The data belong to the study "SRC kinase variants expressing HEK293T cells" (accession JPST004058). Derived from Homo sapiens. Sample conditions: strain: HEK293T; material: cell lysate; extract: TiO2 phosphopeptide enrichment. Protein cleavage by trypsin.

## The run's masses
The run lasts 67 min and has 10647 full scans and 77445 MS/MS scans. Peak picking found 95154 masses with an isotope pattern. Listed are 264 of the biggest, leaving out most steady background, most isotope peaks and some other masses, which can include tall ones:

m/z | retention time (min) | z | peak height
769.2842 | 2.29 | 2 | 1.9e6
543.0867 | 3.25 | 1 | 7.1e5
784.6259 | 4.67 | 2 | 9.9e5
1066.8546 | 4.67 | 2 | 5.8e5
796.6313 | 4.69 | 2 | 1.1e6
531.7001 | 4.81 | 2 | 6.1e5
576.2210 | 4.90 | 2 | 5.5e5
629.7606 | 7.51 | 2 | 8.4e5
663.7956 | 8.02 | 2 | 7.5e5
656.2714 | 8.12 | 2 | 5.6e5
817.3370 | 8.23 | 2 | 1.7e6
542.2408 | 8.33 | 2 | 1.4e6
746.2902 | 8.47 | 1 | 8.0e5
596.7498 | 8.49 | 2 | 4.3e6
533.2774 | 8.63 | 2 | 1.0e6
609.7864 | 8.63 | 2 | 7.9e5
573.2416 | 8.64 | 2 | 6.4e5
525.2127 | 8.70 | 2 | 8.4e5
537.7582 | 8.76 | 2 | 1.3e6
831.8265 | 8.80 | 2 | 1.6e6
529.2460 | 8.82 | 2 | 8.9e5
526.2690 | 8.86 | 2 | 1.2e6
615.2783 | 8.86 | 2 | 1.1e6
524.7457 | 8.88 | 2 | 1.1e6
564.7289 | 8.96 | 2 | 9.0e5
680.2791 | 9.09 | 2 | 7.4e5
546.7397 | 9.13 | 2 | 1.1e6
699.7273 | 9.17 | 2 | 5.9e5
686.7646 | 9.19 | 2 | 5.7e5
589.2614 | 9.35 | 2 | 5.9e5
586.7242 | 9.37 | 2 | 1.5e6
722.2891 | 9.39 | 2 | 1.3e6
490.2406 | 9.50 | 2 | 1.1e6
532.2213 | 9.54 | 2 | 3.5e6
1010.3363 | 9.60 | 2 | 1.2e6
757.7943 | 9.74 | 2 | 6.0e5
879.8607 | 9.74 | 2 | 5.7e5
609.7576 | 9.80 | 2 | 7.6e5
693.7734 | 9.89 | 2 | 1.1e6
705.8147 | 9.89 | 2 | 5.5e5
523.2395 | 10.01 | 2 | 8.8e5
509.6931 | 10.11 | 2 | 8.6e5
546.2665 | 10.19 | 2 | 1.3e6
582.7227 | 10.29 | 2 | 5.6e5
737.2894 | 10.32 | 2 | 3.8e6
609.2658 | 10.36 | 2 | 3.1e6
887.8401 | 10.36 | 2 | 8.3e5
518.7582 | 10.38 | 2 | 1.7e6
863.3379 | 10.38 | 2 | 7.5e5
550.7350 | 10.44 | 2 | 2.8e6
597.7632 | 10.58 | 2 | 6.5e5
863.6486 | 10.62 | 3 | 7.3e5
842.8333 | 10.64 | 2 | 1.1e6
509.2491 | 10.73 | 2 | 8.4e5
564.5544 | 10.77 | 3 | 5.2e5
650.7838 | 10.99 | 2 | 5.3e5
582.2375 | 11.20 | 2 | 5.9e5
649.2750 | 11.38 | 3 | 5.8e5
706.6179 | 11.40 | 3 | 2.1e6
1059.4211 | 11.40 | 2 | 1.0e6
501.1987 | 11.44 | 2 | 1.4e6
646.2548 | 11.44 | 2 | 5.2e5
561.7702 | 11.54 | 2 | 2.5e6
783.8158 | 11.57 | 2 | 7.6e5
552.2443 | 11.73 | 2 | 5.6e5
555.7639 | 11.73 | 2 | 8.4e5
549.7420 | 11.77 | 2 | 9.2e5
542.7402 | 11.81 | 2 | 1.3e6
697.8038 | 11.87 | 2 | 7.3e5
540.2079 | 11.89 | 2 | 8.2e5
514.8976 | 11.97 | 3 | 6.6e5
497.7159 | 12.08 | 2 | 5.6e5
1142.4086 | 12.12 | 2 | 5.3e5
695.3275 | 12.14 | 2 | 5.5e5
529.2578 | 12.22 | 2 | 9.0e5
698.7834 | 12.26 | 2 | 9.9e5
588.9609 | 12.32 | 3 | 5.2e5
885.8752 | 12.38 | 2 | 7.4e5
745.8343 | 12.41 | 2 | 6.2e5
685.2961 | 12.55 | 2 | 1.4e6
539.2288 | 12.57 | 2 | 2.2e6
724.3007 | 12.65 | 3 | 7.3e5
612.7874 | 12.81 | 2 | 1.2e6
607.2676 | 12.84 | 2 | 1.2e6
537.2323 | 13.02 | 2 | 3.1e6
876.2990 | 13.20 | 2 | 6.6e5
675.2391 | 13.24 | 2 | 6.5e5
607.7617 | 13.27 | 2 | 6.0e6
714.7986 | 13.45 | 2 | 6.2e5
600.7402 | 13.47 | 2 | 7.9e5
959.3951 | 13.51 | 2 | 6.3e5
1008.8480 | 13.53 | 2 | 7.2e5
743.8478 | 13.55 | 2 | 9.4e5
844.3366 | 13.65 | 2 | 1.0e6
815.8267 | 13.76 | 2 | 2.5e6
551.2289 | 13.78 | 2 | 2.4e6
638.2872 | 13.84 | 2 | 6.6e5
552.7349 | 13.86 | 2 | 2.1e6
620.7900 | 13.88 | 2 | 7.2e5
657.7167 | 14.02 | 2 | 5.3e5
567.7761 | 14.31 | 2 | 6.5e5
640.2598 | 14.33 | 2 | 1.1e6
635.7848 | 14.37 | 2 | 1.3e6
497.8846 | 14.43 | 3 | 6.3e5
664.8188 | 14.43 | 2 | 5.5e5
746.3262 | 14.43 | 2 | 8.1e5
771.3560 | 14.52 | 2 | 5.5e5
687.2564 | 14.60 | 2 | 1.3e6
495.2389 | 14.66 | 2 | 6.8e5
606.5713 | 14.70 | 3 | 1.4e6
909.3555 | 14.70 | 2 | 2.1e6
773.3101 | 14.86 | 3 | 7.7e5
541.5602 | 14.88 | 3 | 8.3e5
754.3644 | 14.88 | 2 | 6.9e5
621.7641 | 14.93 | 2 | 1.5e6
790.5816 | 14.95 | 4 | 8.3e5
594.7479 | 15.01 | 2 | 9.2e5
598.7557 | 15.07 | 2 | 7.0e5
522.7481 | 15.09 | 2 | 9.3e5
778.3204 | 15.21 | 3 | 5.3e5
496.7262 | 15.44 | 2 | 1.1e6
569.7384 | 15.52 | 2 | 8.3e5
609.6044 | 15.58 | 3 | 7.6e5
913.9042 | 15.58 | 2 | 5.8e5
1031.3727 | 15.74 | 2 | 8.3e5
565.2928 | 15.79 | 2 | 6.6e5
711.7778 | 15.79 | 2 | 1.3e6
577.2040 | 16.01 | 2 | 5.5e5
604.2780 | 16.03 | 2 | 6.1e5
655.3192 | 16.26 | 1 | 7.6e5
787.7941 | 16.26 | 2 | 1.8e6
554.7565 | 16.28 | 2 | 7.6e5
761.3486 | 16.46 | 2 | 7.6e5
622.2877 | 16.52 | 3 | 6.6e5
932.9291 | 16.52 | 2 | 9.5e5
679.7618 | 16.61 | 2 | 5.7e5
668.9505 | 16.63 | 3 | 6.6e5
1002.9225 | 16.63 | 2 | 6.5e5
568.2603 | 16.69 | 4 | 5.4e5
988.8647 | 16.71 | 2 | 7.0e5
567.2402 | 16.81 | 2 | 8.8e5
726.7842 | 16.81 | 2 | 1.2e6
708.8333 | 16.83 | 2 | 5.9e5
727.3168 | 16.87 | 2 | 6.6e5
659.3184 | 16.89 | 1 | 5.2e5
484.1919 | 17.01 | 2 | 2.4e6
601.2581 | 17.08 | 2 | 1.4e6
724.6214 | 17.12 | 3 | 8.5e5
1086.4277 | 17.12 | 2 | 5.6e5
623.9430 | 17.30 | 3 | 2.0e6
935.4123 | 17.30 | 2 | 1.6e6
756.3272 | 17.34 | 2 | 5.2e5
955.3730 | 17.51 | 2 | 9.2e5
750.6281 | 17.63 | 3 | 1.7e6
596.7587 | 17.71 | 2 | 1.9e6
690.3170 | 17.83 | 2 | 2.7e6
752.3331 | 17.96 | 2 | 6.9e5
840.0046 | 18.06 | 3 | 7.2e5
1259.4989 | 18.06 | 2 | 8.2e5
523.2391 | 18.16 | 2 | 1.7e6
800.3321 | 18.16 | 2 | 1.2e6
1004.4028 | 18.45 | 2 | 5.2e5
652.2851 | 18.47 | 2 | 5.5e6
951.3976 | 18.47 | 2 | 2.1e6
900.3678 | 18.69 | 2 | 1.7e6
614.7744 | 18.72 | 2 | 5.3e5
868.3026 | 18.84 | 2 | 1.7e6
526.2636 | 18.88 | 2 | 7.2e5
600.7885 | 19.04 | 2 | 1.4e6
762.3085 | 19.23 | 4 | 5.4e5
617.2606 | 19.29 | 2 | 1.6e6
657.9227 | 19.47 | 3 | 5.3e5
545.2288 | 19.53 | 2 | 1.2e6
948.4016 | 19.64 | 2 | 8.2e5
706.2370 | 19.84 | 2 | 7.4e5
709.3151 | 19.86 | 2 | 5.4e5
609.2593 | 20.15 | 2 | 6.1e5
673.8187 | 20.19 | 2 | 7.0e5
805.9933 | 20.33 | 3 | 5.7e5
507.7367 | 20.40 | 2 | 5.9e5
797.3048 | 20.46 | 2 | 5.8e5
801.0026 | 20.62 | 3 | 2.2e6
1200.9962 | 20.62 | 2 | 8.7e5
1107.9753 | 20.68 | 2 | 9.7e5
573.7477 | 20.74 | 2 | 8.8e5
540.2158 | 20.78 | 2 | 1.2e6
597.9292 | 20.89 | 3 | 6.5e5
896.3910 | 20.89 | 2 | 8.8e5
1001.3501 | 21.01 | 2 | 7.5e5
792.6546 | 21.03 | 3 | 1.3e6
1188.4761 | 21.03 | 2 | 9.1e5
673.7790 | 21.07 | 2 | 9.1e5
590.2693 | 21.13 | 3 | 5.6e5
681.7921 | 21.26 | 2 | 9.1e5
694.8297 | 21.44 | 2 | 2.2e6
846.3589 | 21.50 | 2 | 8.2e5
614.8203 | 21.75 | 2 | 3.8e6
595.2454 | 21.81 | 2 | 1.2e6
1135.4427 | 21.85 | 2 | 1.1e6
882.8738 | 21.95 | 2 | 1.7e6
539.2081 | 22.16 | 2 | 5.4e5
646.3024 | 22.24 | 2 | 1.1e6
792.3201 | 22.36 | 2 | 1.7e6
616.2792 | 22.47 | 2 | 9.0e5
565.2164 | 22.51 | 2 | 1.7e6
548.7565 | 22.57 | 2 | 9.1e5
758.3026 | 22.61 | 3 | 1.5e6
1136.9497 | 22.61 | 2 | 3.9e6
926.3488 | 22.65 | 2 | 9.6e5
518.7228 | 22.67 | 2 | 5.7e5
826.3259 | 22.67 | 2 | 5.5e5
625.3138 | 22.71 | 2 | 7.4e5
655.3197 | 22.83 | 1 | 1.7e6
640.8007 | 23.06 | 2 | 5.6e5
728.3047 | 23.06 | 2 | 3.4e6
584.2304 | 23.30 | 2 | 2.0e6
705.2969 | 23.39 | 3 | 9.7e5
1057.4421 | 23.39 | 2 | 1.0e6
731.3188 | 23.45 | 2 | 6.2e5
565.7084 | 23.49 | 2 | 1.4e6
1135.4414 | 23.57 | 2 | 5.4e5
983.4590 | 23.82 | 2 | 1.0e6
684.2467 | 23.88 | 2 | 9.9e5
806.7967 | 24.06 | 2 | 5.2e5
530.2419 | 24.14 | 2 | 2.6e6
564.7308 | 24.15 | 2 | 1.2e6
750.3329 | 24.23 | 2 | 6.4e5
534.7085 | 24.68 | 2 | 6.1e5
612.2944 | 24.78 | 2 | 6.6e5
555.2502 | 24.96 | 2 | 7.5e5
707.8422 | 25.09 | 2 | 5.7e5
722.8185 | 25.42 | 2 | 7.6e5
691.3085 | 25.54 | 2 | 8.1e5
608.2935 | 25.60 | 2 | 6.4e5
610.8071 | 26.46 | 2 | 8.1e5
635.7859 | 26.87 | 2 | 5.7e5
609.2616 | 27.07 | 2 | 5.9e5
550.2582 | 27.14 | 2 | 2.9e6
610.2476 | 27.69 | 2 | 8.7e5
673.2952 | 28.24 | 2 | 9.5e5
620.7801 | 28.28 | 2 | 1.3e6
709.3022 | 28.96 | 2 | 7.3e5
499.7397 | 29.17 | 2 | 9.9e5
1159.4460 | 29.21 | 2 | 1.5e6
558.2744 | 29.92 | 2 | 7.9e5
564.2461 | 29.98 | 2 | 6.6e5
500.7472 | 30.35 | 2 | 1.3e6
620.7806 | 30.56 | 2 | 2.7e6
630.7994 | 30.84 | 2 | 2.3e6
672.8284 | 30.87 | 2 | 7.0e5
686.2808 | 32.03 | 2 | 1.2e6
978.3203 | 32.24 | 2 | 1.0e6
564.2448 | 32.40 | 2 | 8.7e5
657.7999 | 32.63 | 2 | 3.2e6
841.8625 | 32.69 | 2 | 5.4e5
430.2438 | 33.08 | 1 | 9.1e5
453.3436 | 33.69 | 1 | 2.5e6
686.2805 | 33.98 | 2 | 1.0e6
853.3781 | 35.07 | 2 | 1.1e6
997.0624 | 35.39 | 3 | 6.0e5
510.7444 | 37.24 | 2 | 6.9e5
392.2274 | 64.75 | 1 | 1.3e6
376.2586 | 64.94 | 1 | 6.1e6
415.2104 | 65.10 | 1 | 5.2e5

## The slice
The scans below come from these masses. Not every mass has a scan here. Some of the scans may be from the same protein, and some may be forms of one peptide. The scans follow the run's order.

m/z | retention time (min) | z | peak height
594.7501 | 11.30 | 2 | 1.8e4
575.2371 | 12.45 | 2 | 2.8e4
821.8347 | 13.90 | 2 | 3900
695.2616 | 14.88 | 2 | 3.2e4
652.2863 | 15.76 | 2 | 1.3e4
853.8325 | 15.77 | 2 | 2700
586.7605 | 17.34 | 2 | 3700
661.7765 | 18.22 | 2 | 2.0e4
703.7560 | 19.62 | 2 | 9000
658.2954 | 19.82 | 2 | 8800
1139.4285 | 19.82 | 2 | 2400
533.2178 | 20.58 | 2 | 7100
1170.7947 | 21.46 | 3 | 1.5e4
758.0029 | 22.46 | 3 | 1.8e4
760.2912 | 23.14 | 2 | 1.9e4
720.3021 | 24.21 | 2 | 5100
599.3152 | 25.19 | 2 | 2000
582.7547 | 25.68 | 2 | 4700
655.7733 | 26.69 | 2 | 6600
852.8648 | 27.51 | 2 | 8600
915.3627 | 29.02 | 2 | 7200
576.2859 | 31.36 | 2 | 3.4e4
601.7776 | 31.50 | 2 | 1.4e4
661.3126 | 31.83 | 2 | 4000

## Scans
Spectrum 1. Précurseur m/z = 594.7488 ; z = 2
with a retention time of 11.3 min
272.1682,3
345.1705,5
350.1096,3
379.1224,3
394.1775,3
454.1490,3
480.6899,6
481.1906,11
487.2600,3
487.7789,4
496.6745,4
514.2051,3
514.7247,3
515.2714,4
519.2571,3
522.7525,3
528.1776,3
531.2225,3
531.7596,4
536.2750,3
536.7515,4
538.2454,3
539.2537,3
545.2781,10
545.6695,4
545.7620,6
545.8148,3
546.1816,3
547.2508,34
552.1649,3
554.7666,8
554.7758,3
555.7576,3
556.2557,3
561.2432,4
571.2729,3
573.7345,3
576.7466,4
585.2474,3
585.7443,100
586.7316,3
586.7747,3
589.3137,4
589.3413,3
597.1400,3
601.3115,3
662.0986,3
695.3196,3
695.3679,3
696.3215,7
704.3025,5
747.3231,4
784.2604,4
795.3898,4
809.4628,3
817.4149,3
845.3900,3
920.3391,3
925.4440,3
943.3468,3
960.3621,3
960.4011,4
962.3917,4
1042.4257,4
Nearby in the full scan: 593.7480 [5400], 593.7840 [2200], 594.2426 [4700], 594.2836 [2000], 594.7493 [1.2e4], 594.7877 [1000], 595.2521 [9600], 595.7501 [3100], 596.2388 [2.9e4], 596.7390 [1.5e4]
Ions assigned:
ion	m/z
y2	272.1682
y6	960.3621
y6++	480.6899
y4-NH3	571.2729
y6-NH3	943.3468
y7-NH3	1042.4257
precursor-H3PO4++	545.7620
precursor-H2O++	585.7443
Candidate peptides:
#1 EVY(+79.97)EC(+57.02)RPR - fairly confident, 90%
Protein: PMS1 protein homolog 1 (PMS1, P54277)

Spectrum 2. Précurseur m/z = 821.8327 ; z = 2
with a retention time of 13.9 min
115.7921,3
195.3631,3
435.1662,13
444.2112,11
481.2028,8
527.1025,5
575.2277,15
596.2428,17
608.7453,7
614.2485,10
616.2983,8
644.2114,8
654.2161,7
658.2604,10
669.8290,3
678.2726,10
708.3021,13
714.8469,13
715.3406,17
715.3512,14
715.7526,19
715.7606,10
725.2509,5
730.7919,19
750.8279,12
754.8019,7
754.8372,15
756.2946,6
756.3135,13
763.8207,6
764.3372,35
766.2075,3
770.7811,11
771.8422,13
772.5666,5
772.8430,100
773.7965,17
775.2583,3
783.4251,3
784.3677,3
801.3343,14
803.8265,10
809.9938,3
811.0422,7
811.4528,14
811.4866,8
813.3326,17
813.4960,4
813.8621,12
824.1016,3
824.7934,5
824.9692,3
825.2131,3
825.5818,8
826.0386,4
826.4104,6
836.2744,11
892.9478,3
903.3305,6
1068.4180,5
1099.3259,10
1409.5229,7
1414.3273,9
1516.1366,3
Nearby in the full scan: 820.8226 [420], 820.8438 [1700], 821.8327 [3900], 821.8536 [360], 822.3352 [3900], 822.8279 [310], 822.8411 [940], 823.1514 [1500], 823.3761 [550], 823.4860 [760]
Ions assigned:
ion	m/z
y4	481.2028
y7	836.2744
y12++	715.7526
b12	1409.5229
y13-H2O++	756.2946
precursor-H3PO4++	772.8430
precursor-NH3++	813.3326
Candidate peptides:
#1 LVS(+79.97)PSRSTSS(+79.97)C(+57.02)SSK - doubtful, 10%
#2 LVS(+79.97)PSRS(+79.97)TSSC(+57.02)SSK - doubtful, 10%
#3 LVS(+79.97)PSRSTS(+79.97)SC(+57.02)SSK - doubtful, 5%
#4 LVS(+79.97)PSRSTSSC(+57.02)SS(+79.97)K - doubtful, 5%
Positional isomers that this scan does not fully resolve.
Protein: Oxysterol-binding protein-related protein 3 (OSBPL3, Q9H4L5), if the peptide is right

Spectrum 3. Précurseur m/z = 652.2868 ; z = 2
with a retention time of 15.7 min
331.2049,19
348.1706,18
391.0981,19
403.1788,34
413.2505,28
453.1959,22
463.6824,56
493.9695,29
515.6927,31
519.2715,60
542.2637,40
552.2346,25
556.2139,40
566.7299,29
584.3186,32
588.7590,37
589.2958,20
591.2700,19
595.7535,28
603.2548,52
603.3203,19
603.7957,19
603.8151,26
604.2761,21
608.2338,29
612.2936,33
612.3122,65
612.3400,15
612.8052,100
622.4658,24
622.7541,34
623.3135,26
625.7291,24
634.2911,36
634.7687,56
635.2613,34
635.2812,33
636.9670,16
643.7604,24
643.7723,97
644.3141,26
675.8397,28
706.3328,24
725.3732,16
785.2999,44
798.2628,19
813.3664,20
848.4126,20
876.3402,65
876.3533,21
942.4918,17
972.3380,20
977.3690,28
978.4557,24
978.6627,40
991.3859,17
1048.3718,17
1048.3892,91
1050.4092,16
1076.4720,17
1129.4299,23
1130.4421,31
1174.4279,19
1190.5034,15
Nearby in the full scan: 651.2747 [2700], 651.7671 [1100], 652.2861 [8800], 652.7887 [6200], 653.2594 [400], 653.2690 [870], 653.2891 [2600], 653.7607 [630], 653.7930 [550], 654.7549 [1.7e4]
Ions assigned:
ion	m/z
y4	519.2715
y6	876.3402
y7	991.3859
y8	1048.3892
b5	542.2637
b6	785.2999
b9	1129.4299
y8-H2O++	515.6927
b9-H2O++	556.2139
precursor-NH3++	643.7723
b9 iso1	1130.4421
Candidate peptides:
#1 VRGDNY(+79.97)C(+57.02)ALR - confident, 99%
Protein: Ubiquitin thioesterase otulin (OTULIN, Q96BN8)

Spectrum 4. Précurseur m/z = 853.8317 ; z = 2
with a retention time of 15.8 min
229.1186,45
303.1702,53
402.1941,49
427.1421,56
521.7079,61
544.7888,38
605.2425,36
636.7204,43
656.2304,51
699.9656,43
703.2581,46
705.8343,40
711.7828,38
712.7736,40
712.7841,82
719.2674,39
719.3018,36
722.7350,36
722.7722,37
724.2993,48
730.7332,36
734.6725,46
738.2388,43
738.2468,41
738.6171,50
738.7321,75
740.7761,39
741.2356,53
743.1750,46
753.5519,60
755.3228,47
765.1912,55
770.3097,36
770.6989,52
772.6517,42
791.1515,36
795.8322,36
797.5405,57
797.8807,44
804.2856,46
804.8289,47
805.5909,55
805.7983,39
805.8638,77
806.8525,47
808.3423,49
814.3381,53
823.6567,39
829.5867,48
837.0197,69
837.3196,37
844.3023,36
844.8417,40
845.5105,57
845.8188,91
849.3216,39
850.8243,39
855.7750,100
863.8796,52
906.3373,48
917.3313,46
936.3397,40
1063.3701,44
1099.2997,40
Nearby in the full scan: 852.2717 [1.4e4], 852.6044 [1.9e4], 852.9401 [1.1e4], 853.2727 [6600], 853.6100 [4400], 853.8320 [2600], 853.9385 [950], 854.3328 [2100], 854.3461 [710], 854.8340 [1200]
Ions assigned:
ion	m/z
y4	605.2425
y5	719.2674
y8++	521.7079
y12++	804.2856
b2	229.1186
precursor-H3PO4++	804.8289
Candidate peptides:
#1 VEEC(+57.02)FHGENQY(+79.97)SK - leaning, 75%
#2 VEEC(+57.02)FHGENQYS(+79.97)K - doubtful, 10%
Positional isomers that this scan does not fully resolve.
Protein: Methylcytosine dioxygenase TET2 (TET2, Q6N021)

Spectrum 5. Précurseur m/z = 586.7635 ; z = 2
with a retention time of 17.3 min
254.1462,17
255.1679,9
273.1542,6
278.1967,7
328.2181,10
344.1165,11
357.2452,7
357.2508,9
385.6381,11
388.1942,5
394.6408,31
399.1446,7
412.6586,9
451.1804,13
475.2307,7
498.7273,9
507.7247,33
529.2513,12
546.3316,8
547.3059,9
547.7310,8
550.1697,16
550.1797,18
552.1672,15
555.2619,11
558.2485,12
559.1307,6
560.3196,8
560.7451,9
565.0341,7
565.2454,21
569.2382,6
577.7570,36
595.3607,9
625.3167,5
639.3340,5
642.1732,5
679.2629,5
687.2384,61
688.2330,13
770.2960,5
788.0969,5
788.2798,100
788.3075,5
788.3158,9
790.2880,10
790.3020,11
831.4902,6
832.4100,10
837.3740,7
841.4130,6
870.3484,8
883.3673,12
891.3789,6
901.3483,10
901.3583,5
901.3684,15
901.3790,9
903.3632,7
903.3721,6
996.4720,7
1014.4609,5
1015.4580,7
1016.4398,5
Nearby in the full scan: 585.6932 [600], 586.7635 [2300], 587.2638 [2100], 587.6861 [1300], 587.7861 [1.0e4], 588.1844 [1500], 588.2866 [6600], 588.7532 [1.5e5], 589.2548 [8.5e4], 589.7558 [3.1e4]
Ions assigned:
ion	m/z
y3	550.1697
y4	687.2384
y4++	344.1165
y5	788.2798
y5++	394.6408
y6	901.3684
y6++	451.1804
y7	1014.4609
y7++	507.7247
y8++	558.2485
y5-H2O++	385.6381
y6-H2O	883.3673
y7-H2O++	498.7273
b3-H2O	254.1462
precursor-H2O++	577.7570
internal THC(+57.02)	399.1446
internal THC(+57.02)Y(+79.97)	642.1732
Candidate peptides:
#1 GTLITHC(+57.02)Y(+79.97)K - confident, 99%
Protein: HEAT repeat-containing protein 1 (HEATR1, Q9H583)

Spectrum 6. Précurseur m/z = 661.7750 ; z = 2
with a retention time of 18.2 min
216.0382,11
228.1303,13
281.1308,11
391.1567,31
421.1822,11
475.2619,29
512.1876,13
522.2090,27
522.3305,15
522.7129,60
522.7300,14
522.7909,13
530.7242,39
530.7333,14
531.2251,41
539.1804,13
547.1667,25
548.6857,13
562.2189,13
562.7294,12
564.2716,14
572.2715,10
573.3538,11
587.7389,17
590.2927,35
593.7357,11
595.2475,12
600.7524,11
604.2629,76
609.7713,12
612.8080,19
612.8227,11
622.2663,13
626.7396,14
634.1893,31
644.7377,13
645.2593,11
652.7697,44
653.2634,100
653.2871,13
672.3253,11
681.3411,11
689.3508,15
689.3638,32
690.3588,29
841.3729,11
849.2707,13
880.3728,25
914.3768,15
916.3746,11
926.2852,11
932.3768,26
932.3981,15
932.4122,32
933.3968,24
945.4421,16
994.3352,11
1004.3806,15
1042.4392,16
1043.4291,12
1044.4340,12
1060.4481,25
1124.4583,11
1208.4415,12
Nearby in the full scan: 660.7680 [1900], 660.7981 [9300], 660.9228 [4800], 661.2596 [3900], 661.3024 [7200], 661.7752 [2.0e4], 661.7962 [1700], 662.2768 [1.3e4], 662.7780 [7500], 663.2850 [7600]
Ions assigned:
ion	m/z
y4	475.2619
y5	590.2927
y6	689.3638
y7	932.3768
y8	1060.4481
y8++	530.7242
y9++	604.2629
b3	391.1567
b4	634.1893
b7	1004.3806
y5-H2O	572.2715
y6-NH3	672.3253
y7-H2O	914.3768
y8-H2O	1042.4392
y8-NH3	1043.4291
y8-NH3++	522.2090
y9-H2O++	595.2475
precursor-H2O++	652.7697
precursor-NH3++	653.2634
y8++ iso1	531.2251
y8-NH3 iso1	1044.4340
Candidate peptides:
#1 DFQY(+79.97)VDRDGK - confident, 99%
Protein: Epsin-1 (EPN1, Q9Y6I3)

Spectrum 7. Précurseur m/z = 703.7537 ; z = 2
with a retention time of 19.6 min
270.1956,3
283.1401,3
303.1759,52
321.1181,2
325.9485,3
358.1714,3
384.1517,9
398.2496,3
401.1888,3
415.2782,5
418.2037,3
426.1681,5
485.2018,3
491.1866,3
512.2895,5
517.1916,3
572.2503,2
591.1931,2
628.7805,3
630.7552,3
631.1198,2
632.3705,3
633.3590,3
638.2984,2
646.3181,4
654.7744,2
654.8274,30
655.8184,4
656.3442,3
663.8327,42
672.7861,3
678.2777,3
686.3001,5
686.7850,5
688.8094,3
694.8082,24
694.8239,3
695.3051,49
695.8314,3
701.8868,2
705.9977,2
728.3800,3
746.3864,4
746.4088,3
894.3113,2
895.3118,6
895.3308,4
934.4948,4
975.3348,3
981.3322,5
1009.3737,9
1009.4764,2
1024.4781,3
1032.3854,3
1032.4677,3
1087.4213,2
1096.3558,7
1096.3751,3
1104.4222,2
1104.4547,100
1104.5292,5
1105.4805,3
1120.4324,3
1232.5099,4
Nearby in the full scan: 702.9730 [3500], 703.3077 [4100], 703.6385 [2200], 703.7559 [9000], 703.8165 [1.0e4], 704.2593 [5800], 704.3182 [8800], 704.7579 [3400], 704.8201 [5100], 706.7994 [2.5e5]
Ions assigned:
ion	m/z
y7	894.3113
y8	981.3322
y9	1096.3558
b3	426.1681
a2	283.1401
precursor-H3PO4++	654.7744
Candidate peptides:
#1 YFDSGDY(+79.97)NM(+15.99)AK - fairly confident, 85%
Protein: Alpha-endosulfine (ENSA, O43768) (or a close relative)

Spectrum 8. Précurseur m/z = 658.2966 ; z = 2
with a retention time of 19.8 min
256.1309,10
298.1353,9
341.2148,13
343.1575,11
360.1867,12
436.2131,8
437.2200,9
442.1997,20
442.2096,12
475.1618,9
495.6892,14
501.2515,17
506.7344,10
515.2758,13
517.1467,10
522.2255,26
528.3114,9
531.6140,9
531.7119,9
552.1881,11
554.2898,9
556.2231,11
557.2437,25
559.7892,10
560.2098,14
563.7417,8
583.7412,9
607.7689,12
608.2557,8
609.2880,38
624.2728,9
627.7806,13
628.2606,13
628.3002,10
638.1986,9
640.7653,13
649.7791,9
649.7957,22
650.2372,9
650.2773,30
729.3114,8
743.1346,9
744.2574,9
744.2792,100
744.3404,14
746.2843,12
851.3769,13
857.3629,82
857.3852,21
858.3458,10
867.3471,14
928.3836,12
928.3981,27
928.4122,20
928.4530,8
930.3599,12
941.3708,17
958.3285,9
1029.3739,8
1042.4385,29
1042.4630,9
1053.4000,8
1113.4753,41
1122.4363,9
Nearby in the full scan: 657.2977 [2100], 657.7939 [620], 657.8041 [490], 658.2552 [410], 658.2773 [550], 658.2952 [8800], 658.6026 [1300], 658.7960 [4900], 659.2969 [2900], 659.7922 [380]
Ions assigned:
ion	m/z
y3	341.2148
y4	501.2515
y5	744.2792
y6	857.3629
y7	928.3981
y8	1042.4385
y9	1113.4753
y9++	557.2437
y10++	607.7689
b3-H2O	256.1309
b5-NH3	442.1997
b6-H2O	554.2898
b8-NH3	958.3285
precursor-NH3++	649.7791
Candidate peptides:
#1 TTANAIY(+79.97)C(+57.02)PPK - confident, 99%
Protein: 26S proteasome non-ATPase regulatory subunit 11 (PSMD11, O00231)

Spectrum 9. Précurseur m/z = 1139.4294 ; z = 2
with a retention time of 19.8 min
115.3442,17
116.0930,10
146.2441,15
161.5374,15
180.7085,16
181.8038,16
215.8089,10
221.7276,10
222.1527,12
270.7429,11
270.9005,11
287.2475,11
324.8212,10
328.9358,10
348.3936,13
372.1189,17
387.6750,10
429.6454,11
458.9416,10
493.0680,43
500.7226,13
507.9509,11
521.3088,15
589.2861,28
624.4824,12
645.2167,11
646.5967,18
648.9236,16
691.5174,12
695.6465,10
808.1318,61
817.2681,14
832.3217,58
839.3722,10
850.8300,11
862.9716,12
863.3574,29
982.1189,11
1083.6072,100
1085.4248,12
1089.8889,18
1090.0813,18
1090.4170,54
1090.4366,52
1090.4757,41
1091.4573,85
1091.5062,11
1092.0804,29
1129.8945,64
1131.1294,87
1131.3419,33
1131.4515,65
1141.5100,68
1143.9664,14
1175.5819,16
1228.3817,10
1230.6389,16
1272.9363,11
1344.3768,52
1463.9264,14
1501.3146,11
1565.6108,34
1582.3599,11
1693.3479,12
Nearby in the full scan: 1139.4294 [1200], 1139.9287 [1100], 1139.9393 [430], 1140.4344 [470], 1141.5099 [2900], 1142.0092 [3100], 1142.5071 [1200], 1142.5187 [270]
Ions assigned: none made
Candidate peptides: unidentified

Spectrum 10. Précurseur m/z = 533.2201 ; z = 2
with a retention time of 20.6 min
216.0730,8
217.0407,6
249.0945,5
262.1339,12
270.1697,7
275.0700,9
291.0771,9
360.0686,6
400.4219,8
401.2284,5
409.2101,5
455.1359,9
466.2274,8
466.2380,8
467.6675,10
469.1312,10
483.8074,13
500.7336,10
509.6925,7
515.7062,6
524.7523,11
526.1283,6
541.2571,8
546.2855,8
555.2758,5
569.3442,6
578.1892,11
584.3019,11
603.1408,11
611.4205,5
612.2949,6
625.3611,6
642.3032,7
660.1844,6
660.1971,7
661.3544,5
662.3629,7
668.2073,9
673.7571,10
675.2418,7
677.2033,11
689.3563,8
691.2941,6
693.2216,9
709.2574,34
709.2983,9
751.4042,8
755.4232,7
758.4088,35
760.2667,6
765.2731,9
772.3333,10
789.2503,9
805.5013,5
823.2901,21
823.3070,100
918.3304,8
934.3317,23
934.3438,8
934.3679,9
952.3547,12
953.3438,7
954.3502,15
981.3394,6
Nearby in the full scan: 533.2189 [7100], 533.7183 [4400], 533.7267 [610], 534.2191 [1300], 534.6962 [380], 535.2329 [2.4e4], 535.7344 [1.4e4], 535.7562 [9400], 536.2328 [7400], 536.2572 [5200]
Ions assigned:
ion	m/z
y3	409.2101
y4	466.2274
y5	709.2574
y6	823.3070
y7	952.3547
y7-H2O	934.3317
y7-H2O++	467.6675
Candidate peptides:
#1 LENY(+79.97)GFDK - confident, 99%
Protein: PMS1 protein homolog 1 (PMS1, P54277)

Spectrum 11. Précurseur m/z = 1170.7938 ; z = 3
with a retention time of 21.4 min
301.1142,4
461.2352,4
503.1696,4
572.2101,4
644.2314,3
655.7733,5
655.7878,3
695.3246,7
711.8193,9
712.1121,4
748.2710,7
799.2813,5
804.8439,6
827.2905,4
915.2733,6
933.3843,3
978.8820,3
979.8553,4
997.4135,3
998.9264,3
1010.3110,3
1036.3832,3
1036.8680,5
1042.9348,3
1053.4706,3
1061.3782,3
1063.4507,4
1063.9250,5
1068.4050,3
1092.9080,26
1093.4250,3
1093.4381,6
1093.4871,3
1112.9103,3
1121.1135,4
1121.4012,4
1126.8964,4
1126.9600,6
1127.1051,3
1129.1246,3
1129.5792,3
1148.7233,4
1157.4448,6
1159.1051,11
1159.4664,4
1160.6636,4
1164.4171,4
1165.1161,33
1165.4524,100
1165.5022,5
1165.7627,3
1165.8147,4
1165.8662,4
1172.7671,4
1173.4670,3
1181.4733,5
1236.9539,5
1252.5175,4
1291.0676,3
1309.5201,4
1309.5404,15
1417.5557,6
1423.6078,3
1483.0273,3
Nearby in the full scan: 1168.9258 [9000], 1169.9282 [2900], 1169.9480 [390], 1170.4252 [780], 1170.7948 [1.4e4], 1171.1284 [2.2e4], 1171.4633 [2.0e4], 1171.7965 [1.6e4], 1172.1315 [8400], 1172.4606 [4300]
Ions assigned: none made
Candidate peptides: not identified

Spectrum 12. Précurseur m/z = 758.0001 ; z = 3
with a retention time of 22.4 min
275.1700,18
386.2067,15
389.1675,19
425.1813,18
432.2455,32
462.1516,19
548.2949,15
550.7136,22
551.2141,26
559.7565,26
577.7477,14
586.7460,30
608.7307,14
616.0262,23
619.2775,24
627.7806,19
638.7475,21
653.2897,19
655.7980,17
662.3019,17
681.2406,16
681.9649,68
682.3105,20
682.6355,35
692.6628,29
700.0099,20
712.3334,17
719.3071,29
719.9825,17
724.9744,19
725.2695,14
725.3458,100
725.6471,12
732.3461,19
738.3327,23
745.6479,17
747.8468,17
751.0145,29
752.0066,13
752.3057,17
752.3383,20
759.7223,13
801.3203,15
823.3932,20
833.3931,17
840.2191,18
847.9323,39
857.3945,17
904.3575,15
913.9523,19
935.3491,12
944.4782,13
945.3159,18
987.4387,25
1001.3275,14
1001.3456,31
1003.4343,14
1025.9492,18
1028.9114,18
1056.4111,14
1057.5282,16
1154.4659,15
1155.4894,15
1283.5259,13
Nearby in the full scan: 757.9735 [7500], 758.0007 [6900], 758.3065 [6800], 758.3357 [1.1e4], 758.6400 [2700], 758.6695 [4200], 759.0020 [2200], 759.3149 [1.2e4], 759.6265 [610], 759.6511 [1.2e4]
Ions assigned:
ion	m/z
y4	432.2455
y10++	577.7477
y18+++	681.9649
y19+++	724.9744
b10++	559.7565
y11-H3PO4++	619.2775
y13-H3PO4++	747.8468
precursor-H3PO4+++	725.3458
precursor-H2O+++	752.0066
precursor-NH3+++	752.3383
Candidate peptides:
#1 VEHGSGLTRT(+79.97)PSS(+79.97)EEISPTK - doubtful, 15%
#2 VEHGSGLTRT(+79.97)PS(+79.97)SEEISPTK - doubtful, 10%
#3 VEHGSGLTRTPS(+79.97)S(+79.97)EEISPTK - doubtful, 5%
Positional isomers that this scan does not fully resolve.
Protein: RalA-binding protein 1 (RALBP1, Q15311), if the peptide is right

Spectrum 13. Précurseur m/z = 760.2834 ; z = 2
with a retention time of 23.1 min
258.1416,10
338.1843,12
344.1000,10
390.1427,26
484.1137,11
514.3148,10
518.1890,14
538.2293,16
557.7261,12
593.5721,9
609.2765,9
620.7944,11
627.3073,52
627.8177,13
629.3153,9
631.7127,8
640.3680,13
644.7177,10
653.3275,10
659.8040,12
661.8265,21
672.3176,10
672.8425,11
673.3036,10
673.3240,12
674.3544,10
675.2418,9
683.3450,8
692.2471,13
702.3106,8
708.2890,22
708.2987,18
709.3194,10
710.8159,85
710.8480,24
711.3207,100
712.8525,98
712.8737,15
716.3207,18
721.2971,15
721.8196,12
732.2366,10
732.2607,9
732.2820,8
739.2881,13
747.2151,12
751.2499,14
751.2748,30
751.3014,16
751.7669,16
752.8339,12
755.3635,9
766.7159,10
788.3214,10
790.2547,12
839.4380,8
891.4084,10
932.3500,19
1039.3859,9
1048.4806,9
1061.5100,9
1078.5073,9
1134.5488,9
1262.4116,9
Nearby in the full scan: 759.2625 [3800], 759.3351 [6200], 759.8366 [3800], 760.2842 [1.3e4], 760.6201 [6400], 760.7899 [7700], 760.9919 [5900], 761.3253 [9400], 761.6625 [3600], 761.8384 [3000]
Ions assigned:
ion	m/z
y2	390.1427
y4	732.2366
y6	932.3500
y8	1262.4116
y8++	631.7127
b2	258.1416
b5	675.2418
b6	788.3214
precursor-H2O++	751.2748
precursor-NH3++	751.7669
Candidate peptides:
#1 KESY(+79.97)SIY(+79.97)VY(+79.97)K - tentative, 40%
#2 KES(+79.97)YSIY(+79.97)VY(+79.97)K - doubtful, 5%
Positional isomers that this scan does not fully resolve.
Protein: Histone H2B type 3-B (H2BC26, Q8N257) (or a close relative), if the peptide is right

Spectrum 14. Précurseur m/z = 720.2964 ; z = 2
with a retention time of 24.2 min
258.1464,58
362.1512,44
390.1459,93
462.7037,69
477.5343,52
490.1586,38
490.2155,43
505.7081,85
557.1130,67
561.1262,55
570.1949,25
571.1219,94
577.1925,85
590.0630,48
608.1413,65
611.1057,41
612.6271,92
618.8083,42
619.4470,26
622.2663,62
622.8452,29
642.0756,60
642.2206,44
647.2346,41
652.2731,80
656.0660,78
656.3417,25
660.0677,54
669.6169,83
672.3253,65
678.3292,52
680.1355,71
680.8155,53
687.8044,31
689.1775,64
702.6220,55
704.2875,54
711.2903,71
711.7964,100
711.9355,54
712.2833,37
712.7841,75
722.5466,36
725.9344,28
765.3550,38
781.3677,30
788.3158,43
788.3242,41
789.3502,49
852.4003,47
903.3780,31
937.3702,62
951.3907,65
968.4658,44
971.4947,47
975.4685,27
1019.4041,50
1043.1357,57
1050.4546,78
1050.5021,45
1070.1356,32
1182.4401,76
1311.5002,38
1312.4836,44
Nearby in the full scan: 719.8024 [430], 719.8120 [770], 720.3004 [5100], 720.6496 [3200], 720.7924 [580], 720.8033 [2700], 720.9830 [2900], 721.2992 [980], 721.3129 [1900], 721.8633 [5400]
Ions assigned:
ion	m/z
y2	390.1459
y4	652.2731
y5	765.3550
y6	852.4003
y8	1182.4401
y9	1311.5002
b2	258.1464
b6	788.3242
b7	951.3907
b8	1050.4546
b9++	647.2346
b4-H2O	570.1949
precursor-H2O++	711.2903
precursor-NH3++	711.7964
Candidate peptides:
#1 KESY(+79.97)SIYVY(+79.97)K - confident, 99%
Protein: Histone H2B type 3-B (H2BC26, Q8N257) (or a close relative)

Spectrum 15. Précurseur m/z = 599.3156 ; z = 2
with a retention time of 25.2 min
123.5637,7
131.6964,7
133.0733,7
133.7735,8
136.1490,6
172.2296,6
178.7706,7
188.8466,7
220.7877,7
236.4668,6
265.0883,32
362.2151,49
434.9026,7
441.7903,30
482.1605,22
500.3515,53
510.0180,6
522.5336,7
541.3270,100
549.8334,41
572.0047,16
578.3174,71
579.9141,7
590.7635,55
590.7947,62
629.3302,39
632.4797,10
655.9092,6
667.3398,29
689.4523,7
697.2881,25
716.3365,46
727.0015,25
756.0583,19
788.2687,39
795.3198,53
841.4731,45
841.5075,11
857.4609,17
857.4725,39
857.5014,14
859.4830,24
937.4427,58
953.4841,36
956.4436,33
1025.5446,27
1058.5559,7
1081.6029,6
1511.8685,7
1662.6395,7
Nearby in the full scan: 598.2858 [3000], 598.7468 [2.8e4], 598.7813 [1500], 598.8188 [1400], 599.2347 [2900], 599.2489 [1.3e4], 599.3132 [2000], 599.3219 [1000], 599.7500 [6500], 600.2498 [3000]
Ions assigned: none made
Candidate peptides: no peptide assigned

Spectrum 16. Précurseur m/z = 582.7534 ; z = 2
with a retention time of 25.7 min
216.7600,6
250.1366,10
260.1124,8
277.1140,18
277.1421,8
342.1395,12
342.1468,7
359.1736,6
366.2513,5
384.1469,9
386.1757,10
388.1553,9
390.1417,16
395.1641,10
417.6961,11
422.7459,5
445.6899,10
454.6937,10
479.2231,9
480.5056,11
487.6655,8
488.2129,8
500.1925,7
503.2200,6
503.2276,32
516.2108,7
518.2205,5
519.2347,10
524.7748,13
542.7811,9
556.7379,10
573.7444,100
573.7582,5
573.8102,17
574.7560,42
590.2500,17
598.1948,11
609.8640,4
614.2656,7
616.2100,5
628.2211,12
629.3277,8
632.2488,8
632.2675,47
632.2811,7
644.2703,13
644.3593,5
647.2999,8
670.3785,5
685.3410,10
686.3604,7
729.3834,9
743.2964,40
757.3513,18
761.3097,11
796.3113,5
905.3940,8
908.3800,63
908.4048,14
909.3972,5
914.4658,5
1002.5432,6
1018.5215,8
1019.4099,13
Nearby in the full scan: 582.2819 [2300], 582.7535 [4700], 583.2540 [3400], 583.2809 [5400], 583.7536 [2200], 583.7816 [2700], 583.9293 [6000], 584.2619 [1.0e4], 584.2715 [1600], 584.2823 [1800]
Ions assigned:
ion	m/z
y2	390.1417
y3	503.2276
y4	632.2675
y5	761.3097
y6	908.3800
y6++	454.6937
y5-H2O	743.2964
y6-H2O++	445.6899
y7-NH3	1019.4099
b4-NH3	516.2108
b5-H2O	644.2703
b6-H2O	757.3513
precursor-H2O++	573.7444
Candidate peptides:
#1 QQFEELY(+79.97)K - confident, 99%
Protein: Nucleoporin NUP188 (NUP188, Q5SRE5)

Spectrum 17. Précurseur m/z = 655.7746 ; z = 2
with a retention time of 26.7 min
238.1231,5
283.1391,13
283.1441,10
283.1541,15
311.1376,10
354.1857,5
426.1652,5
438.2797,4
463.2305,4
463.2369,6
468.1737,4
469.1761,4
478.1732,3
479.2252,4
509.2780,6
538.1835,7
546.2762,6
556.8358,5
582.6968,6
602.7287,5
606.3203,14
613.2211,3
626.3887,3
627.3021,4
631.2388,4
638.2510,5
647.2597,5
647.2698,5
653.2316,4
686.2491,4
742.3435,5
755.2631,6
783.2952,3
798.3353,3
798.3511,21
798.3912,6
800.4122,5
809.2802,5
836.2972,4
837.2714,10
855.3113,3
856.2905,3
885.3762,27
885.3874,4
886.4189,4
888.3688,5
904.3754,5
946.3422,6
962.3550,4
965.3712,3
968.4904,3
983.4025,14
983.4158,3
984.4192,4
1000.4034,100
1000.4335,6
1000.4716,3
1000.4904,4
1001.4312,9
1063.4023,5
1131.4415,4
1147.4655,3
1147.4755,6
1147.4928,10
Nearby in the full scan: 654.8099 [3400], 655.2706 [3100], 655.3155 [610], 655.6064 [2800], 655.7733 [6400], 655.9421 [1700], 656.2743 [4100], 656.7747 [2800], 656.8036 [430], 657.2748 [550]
Against scan 7, this peptide measures about 95.96 Da lighter. Shared peaks include that scan's b3. Moved by the same mass: scan 7's y7 to 798.3511, y8 to 885.3762, y9 to 1000.4034.
Ions assigned:
ion	m/z
y4	463.2305
y7	798.3511
y8	885.3762
y9	1000.4034
y10	1147.4755
b2	311.1376
b3	426.1652
b8	962.3550
a2	283.1441
precursor-NH3++	647.2597
Candidate peptides:
#1 YFDSGDYNMAK - confident, 99%
Protein: Alpha-endosulfine (ENSA, O43768) (or a close relative)

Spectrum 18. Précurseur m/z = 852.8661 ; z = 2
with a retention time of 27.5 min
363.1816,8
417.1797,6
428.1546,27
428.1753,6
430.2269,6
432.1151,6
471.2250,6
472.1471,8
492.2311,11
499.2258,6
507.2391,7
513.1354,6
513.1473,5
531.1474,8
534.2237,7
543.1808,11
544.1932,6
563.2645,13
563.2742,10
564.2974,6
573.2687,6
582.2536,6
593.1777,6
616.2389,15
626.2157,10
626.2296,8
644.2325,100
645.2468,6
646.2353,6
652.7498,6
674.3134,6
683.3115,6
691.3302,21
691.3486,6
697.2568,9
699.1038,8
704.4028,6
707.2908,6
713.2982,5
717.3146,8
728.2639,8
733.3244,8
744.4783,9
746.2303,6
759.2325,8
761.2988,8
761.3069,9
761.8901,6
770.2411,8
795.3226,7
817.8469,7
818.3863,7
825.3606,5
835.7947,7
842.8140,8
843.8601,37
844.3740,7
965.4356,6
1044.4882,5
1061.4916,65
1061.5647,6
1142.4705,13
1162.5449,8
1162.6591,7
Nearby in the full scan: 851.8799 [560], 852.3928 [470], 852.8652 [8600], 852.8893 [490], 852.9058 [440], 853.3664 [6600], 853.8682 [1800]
Ions assigned:
ion	m/z
y3	363.1816
y4	492.2311
y5	563.2645
y6	691.3302
y9	1061.4916
y10	1162.5449
b3	428.1546
b4	543.1808
b5	644.2325
b9	1142.4705
y10-NH3++	573.2687
b5-H2O	626.2157
a5	616.2389
precursor-H2O++	843.8601
internal IY(+79.97)D	472.1471
Candidate peptides:
#1 AIY(+79.97)DTPC(+57.02)IQAESEK - confident, 99%
Protein: 26S proteasome non-ATPase regulatory subunit 12 (PSMD12, O00232)

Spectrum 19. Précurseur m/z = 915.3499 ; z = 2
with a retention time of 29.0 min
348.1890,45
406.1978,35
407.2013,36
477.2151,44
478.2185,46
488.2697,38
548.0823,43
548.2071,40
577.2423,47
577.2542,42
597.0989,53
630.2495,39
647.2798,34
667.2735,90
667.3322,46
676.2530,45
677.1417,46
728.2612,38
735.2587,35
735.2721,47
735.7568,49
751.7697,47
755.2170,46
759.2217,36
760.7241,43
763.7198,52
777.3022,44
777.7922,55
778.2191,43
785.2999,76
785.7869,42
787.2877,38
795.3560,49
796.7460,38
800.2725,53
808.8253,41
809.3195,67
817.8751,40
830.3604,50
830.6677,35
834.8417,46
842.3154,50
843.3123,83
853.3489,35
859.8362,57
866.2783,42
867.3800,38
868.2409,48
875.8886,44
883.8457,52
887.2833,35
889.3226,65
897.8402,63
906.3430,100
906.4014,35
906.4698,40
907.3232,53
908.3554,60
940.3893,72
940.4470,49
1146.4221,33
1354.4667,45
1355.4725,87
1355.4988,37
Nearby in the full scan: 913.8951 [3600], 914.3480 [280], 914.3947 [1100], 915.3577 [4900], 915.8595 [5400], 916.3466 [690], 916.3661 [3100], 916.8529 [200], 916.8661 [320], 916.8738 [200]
Ions assigned:
ion	m/z
y4	406.1978
y6	667.2735
y8	940.3893
y12++	735.2587
b6	647.2798
b6-NH3	630.2495
precursor-H2O++	906.3430
y12++ iso1	735.7568
Candidate peptides:
#1 FNVDGNY(+79.97)C(+57.02)LTC(+57.02)GSDK - fairly confident, 90%
Protein: WD repeat domain-containing protein 83 (WDR83, Q9BRX9)

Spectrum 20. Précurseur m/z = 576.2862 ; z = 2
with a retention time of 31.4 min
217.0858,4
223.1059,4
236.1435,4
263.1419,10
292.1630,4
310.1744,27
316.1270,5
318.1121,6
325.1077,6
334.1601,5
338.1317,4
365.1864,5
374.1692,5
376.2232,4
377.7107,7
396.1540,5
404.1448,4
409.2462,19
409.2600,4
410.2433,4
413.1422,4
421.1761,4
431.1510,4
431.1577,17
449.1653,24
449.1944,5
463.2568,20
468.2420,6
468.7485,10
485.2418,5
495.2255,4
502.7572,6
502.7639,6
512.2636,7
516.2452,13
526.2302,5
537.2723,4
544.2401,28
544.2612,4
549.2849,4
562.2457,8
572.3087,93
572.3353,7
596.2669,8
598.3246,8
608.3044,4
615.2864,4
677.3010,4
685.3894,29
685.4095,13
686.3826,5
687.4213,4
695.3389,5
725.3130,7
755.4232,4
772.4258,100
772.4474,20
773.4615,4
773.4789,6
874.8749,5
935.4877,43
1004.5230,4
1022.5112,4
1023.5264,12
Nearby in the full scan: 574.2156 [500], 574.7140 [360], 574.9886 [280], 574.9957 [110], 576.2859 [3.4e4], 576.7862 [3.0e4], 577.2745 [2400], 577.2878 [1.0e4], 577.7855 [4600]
Ions assigned:
ion	m/z
y2	310.1744
y3	409.2462
y4	572.3087
y5	685.3894
y6	772.4258
y7	935.4877
y7++	468.2420
y8	1022.5112
b2	217.0858
y2-H2O	292.1630
y6-H2O++	377.7107
y8-H2O	1004.5230
y8-H2O++	502.7572
b4-H2O	449.1653
b5-H2O	562.2457
b6-H2O	725.3130
internal IYV	376.2232
internal SIYV	463.2568
Candidate peptides:
#1 ESYSIYVYK - confident, 99%
Protein: Histone H2B type 3-B (H2BC26, Q8N257) (or a close relative)

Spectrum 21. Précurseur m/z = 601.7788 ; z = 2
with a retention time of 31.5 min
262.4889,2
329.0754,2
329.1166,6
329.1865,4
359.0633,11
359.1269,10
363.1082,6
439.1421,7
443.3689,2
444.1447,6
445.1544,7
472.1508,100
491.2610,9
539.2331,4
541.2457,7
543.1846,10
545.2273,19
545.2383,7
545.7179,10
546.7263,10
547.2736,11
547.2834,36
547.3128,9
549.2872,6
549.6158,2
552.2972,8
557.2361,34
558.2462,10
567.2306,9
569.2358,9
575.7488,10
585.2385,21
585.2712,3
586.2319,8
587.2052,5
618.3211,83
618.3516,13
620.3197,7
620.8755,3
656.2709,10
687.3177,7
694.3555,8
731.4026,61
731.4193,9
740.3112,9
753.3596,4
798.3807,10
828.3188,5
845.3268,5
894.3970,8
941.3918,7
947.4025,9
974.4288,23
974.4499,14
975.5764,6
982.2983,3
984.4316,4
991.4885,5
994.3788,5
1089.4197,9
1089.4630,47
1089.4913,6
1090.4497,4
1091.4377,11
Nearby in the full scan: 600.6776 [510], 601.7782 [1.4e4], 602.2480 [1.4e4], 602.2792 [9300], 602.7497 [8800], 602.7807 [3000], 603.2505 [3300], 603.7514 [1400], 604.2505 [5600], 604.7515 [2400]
Ions assigned:
ion	m/z
y5	547.2834
y6	618.3211
y7	731.4026
y8	974.4288
y9	1089.4630
y9++	545.2383
b3	472.1508
b4	585.2385
b5	656.2709
b8	941.3918
b4-H2O	567.2306
a3	444.1447
a4	557.2361
internal DY(+79.97)	359.0633
internal DY(+79.97)IA	543.1846
Candidate peptides:
#1 IDY(+79.97)IAGLDSR - confident, 99%
Protein: Adenine phosphoribosyltransferase (APRT, P07741)

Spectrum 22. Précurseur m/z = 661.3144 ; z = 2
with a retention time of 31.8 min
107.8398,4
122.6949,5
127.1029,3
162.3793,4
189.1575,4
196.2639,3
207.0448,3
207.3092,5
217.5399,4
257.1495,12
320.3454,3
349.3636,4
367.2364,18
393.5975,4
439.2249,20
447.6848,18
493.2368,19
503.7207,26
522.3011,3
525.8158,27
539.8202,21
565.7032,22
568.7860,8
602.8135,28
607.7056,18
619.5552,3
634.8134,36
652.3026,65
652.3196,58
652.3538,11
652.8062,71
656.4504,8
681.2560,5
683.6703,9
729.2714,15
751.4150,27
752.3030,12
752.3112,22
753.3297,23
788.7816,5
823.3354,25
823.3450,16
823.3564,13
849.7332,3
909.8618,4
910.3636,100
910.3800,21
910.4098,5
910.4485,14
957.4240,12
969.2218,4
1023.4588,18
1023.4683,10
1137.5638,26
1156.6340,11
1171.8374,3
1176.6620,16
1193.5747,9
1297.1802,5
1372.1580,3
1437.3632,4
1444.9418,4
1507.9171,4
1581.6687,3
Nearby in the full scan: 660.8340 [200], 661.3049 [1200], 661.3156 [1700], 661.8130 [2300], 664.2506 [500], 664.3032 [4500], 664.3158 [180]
Ions assigned:
ion	m/z
y4	681.2560
y5	752.3030
y6	823.3354
y7	910.3636
y8	1023.4588
y10	1193.5747
y8-NH3++	503.7207
b8-H2O	751.4150
precursor-H2O++	652.3026
precursor-NH3++	652.8062
Candidate peptides:
#1 QGLISAAQYY(+79.97)K - leaning, 75%
#2 QGLISAAQY(+79.97)YK - doubtful, 20%
Positional isomers that this scan does not fully resolve.
Protein: E3 ubiquitin-protein ligase ZNF598 (ZNF598, Q86UK7)

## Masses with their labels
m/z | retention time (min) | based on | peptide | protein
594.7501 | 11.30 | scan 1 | EVY(+79.97)EC(+57.02)RPR | PMS1
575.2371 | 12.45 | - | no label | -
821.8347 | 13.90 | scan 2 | LVS(+79.97)PSRSTSS(+79.97)C(+57.02)SSK (only a guess) | OSBPL3, if the peptide is right
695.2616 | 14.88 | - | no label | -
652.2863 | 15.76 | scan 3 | VRGDNY(+79.97)C(+57.02)ALR | OTULIN
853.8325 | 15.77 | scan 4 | VEEC(+57.02)FHGENQY(+79.97)SK (site uncertain) | TET2
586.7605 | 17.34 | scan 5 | GTLITHC(+57.02)Y(+79.97)K | HEATR1
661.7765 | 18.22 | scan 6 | DFQY(+79.97)VDRDGK | EPN1
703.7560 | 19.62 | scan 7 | YFDSGDY(+79.97)NM(+15.99)AK | ENSA (or a close relative)
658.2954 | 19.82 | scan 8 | TTANAIY(+79.97)C(+57.02)PPK | PSMD11
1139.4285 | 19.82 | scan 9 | no label | -
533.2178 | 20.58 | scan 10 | LENY(+79.97)GFDK | PMS1
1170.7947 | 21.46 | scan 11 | no label | -
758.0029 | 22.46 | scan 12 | VEHGSGLTRT(+79.97)PSS(+79.97)EEISPTK (only a guess) | RALBP1, if the peptide is right
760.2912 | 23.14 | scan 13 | KESY(+79.97)SIY(+79.97)VY(+79.97)K (only a guess) | H2BC26 (or a close relative), if the peptide is right
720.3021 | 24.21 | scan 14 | KESY(+79.97)SIYVY(+79.97)K | H2BC26 (or a close relative)
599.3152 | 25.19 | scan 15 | no label | -
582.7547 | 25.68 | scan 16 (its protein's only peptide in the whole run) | QQFEELY(+79.97)K | NUP188 (rests on one peptide)
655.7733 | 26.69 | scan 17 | YFDSGDYNMAK | ENSA (or a close relative)
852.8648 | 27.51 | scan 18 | AIY(+79.97)DTPC(+57.02)IQAESEK | PSMD12
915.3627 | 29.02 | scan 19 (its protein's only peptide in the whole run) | FNVDGNY(+79.97)C(+57.02)LTC(+57.02)GSDK | WDR83 (rests on one peptide)
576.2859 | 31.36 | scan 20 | ESYSIYVYK | H2BC26 (or a close relative)
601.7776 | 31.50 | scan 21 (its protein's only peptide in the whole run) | IDY(+79.97)IAGLDSR | APRT (rests on one peptide)
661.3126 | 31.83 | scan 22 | QGLISAAQYY(+79.97)K (site uncertain) | ZNF598

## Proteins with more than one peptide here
- Scans 1 and 10: 2 peptides of PMS1 protein homolog 1 (PMS1, P54277). These scans cover residues 44-51 and 864-871 of its 932 residues.
- Scans 14 and 20: 2 peptides of Histone H2B type 3-B (H2BC26, Q8N257). These scans cover residues 35-44 of its 126 residues. Each could also come from a close relative. Scan 13 may belong here too.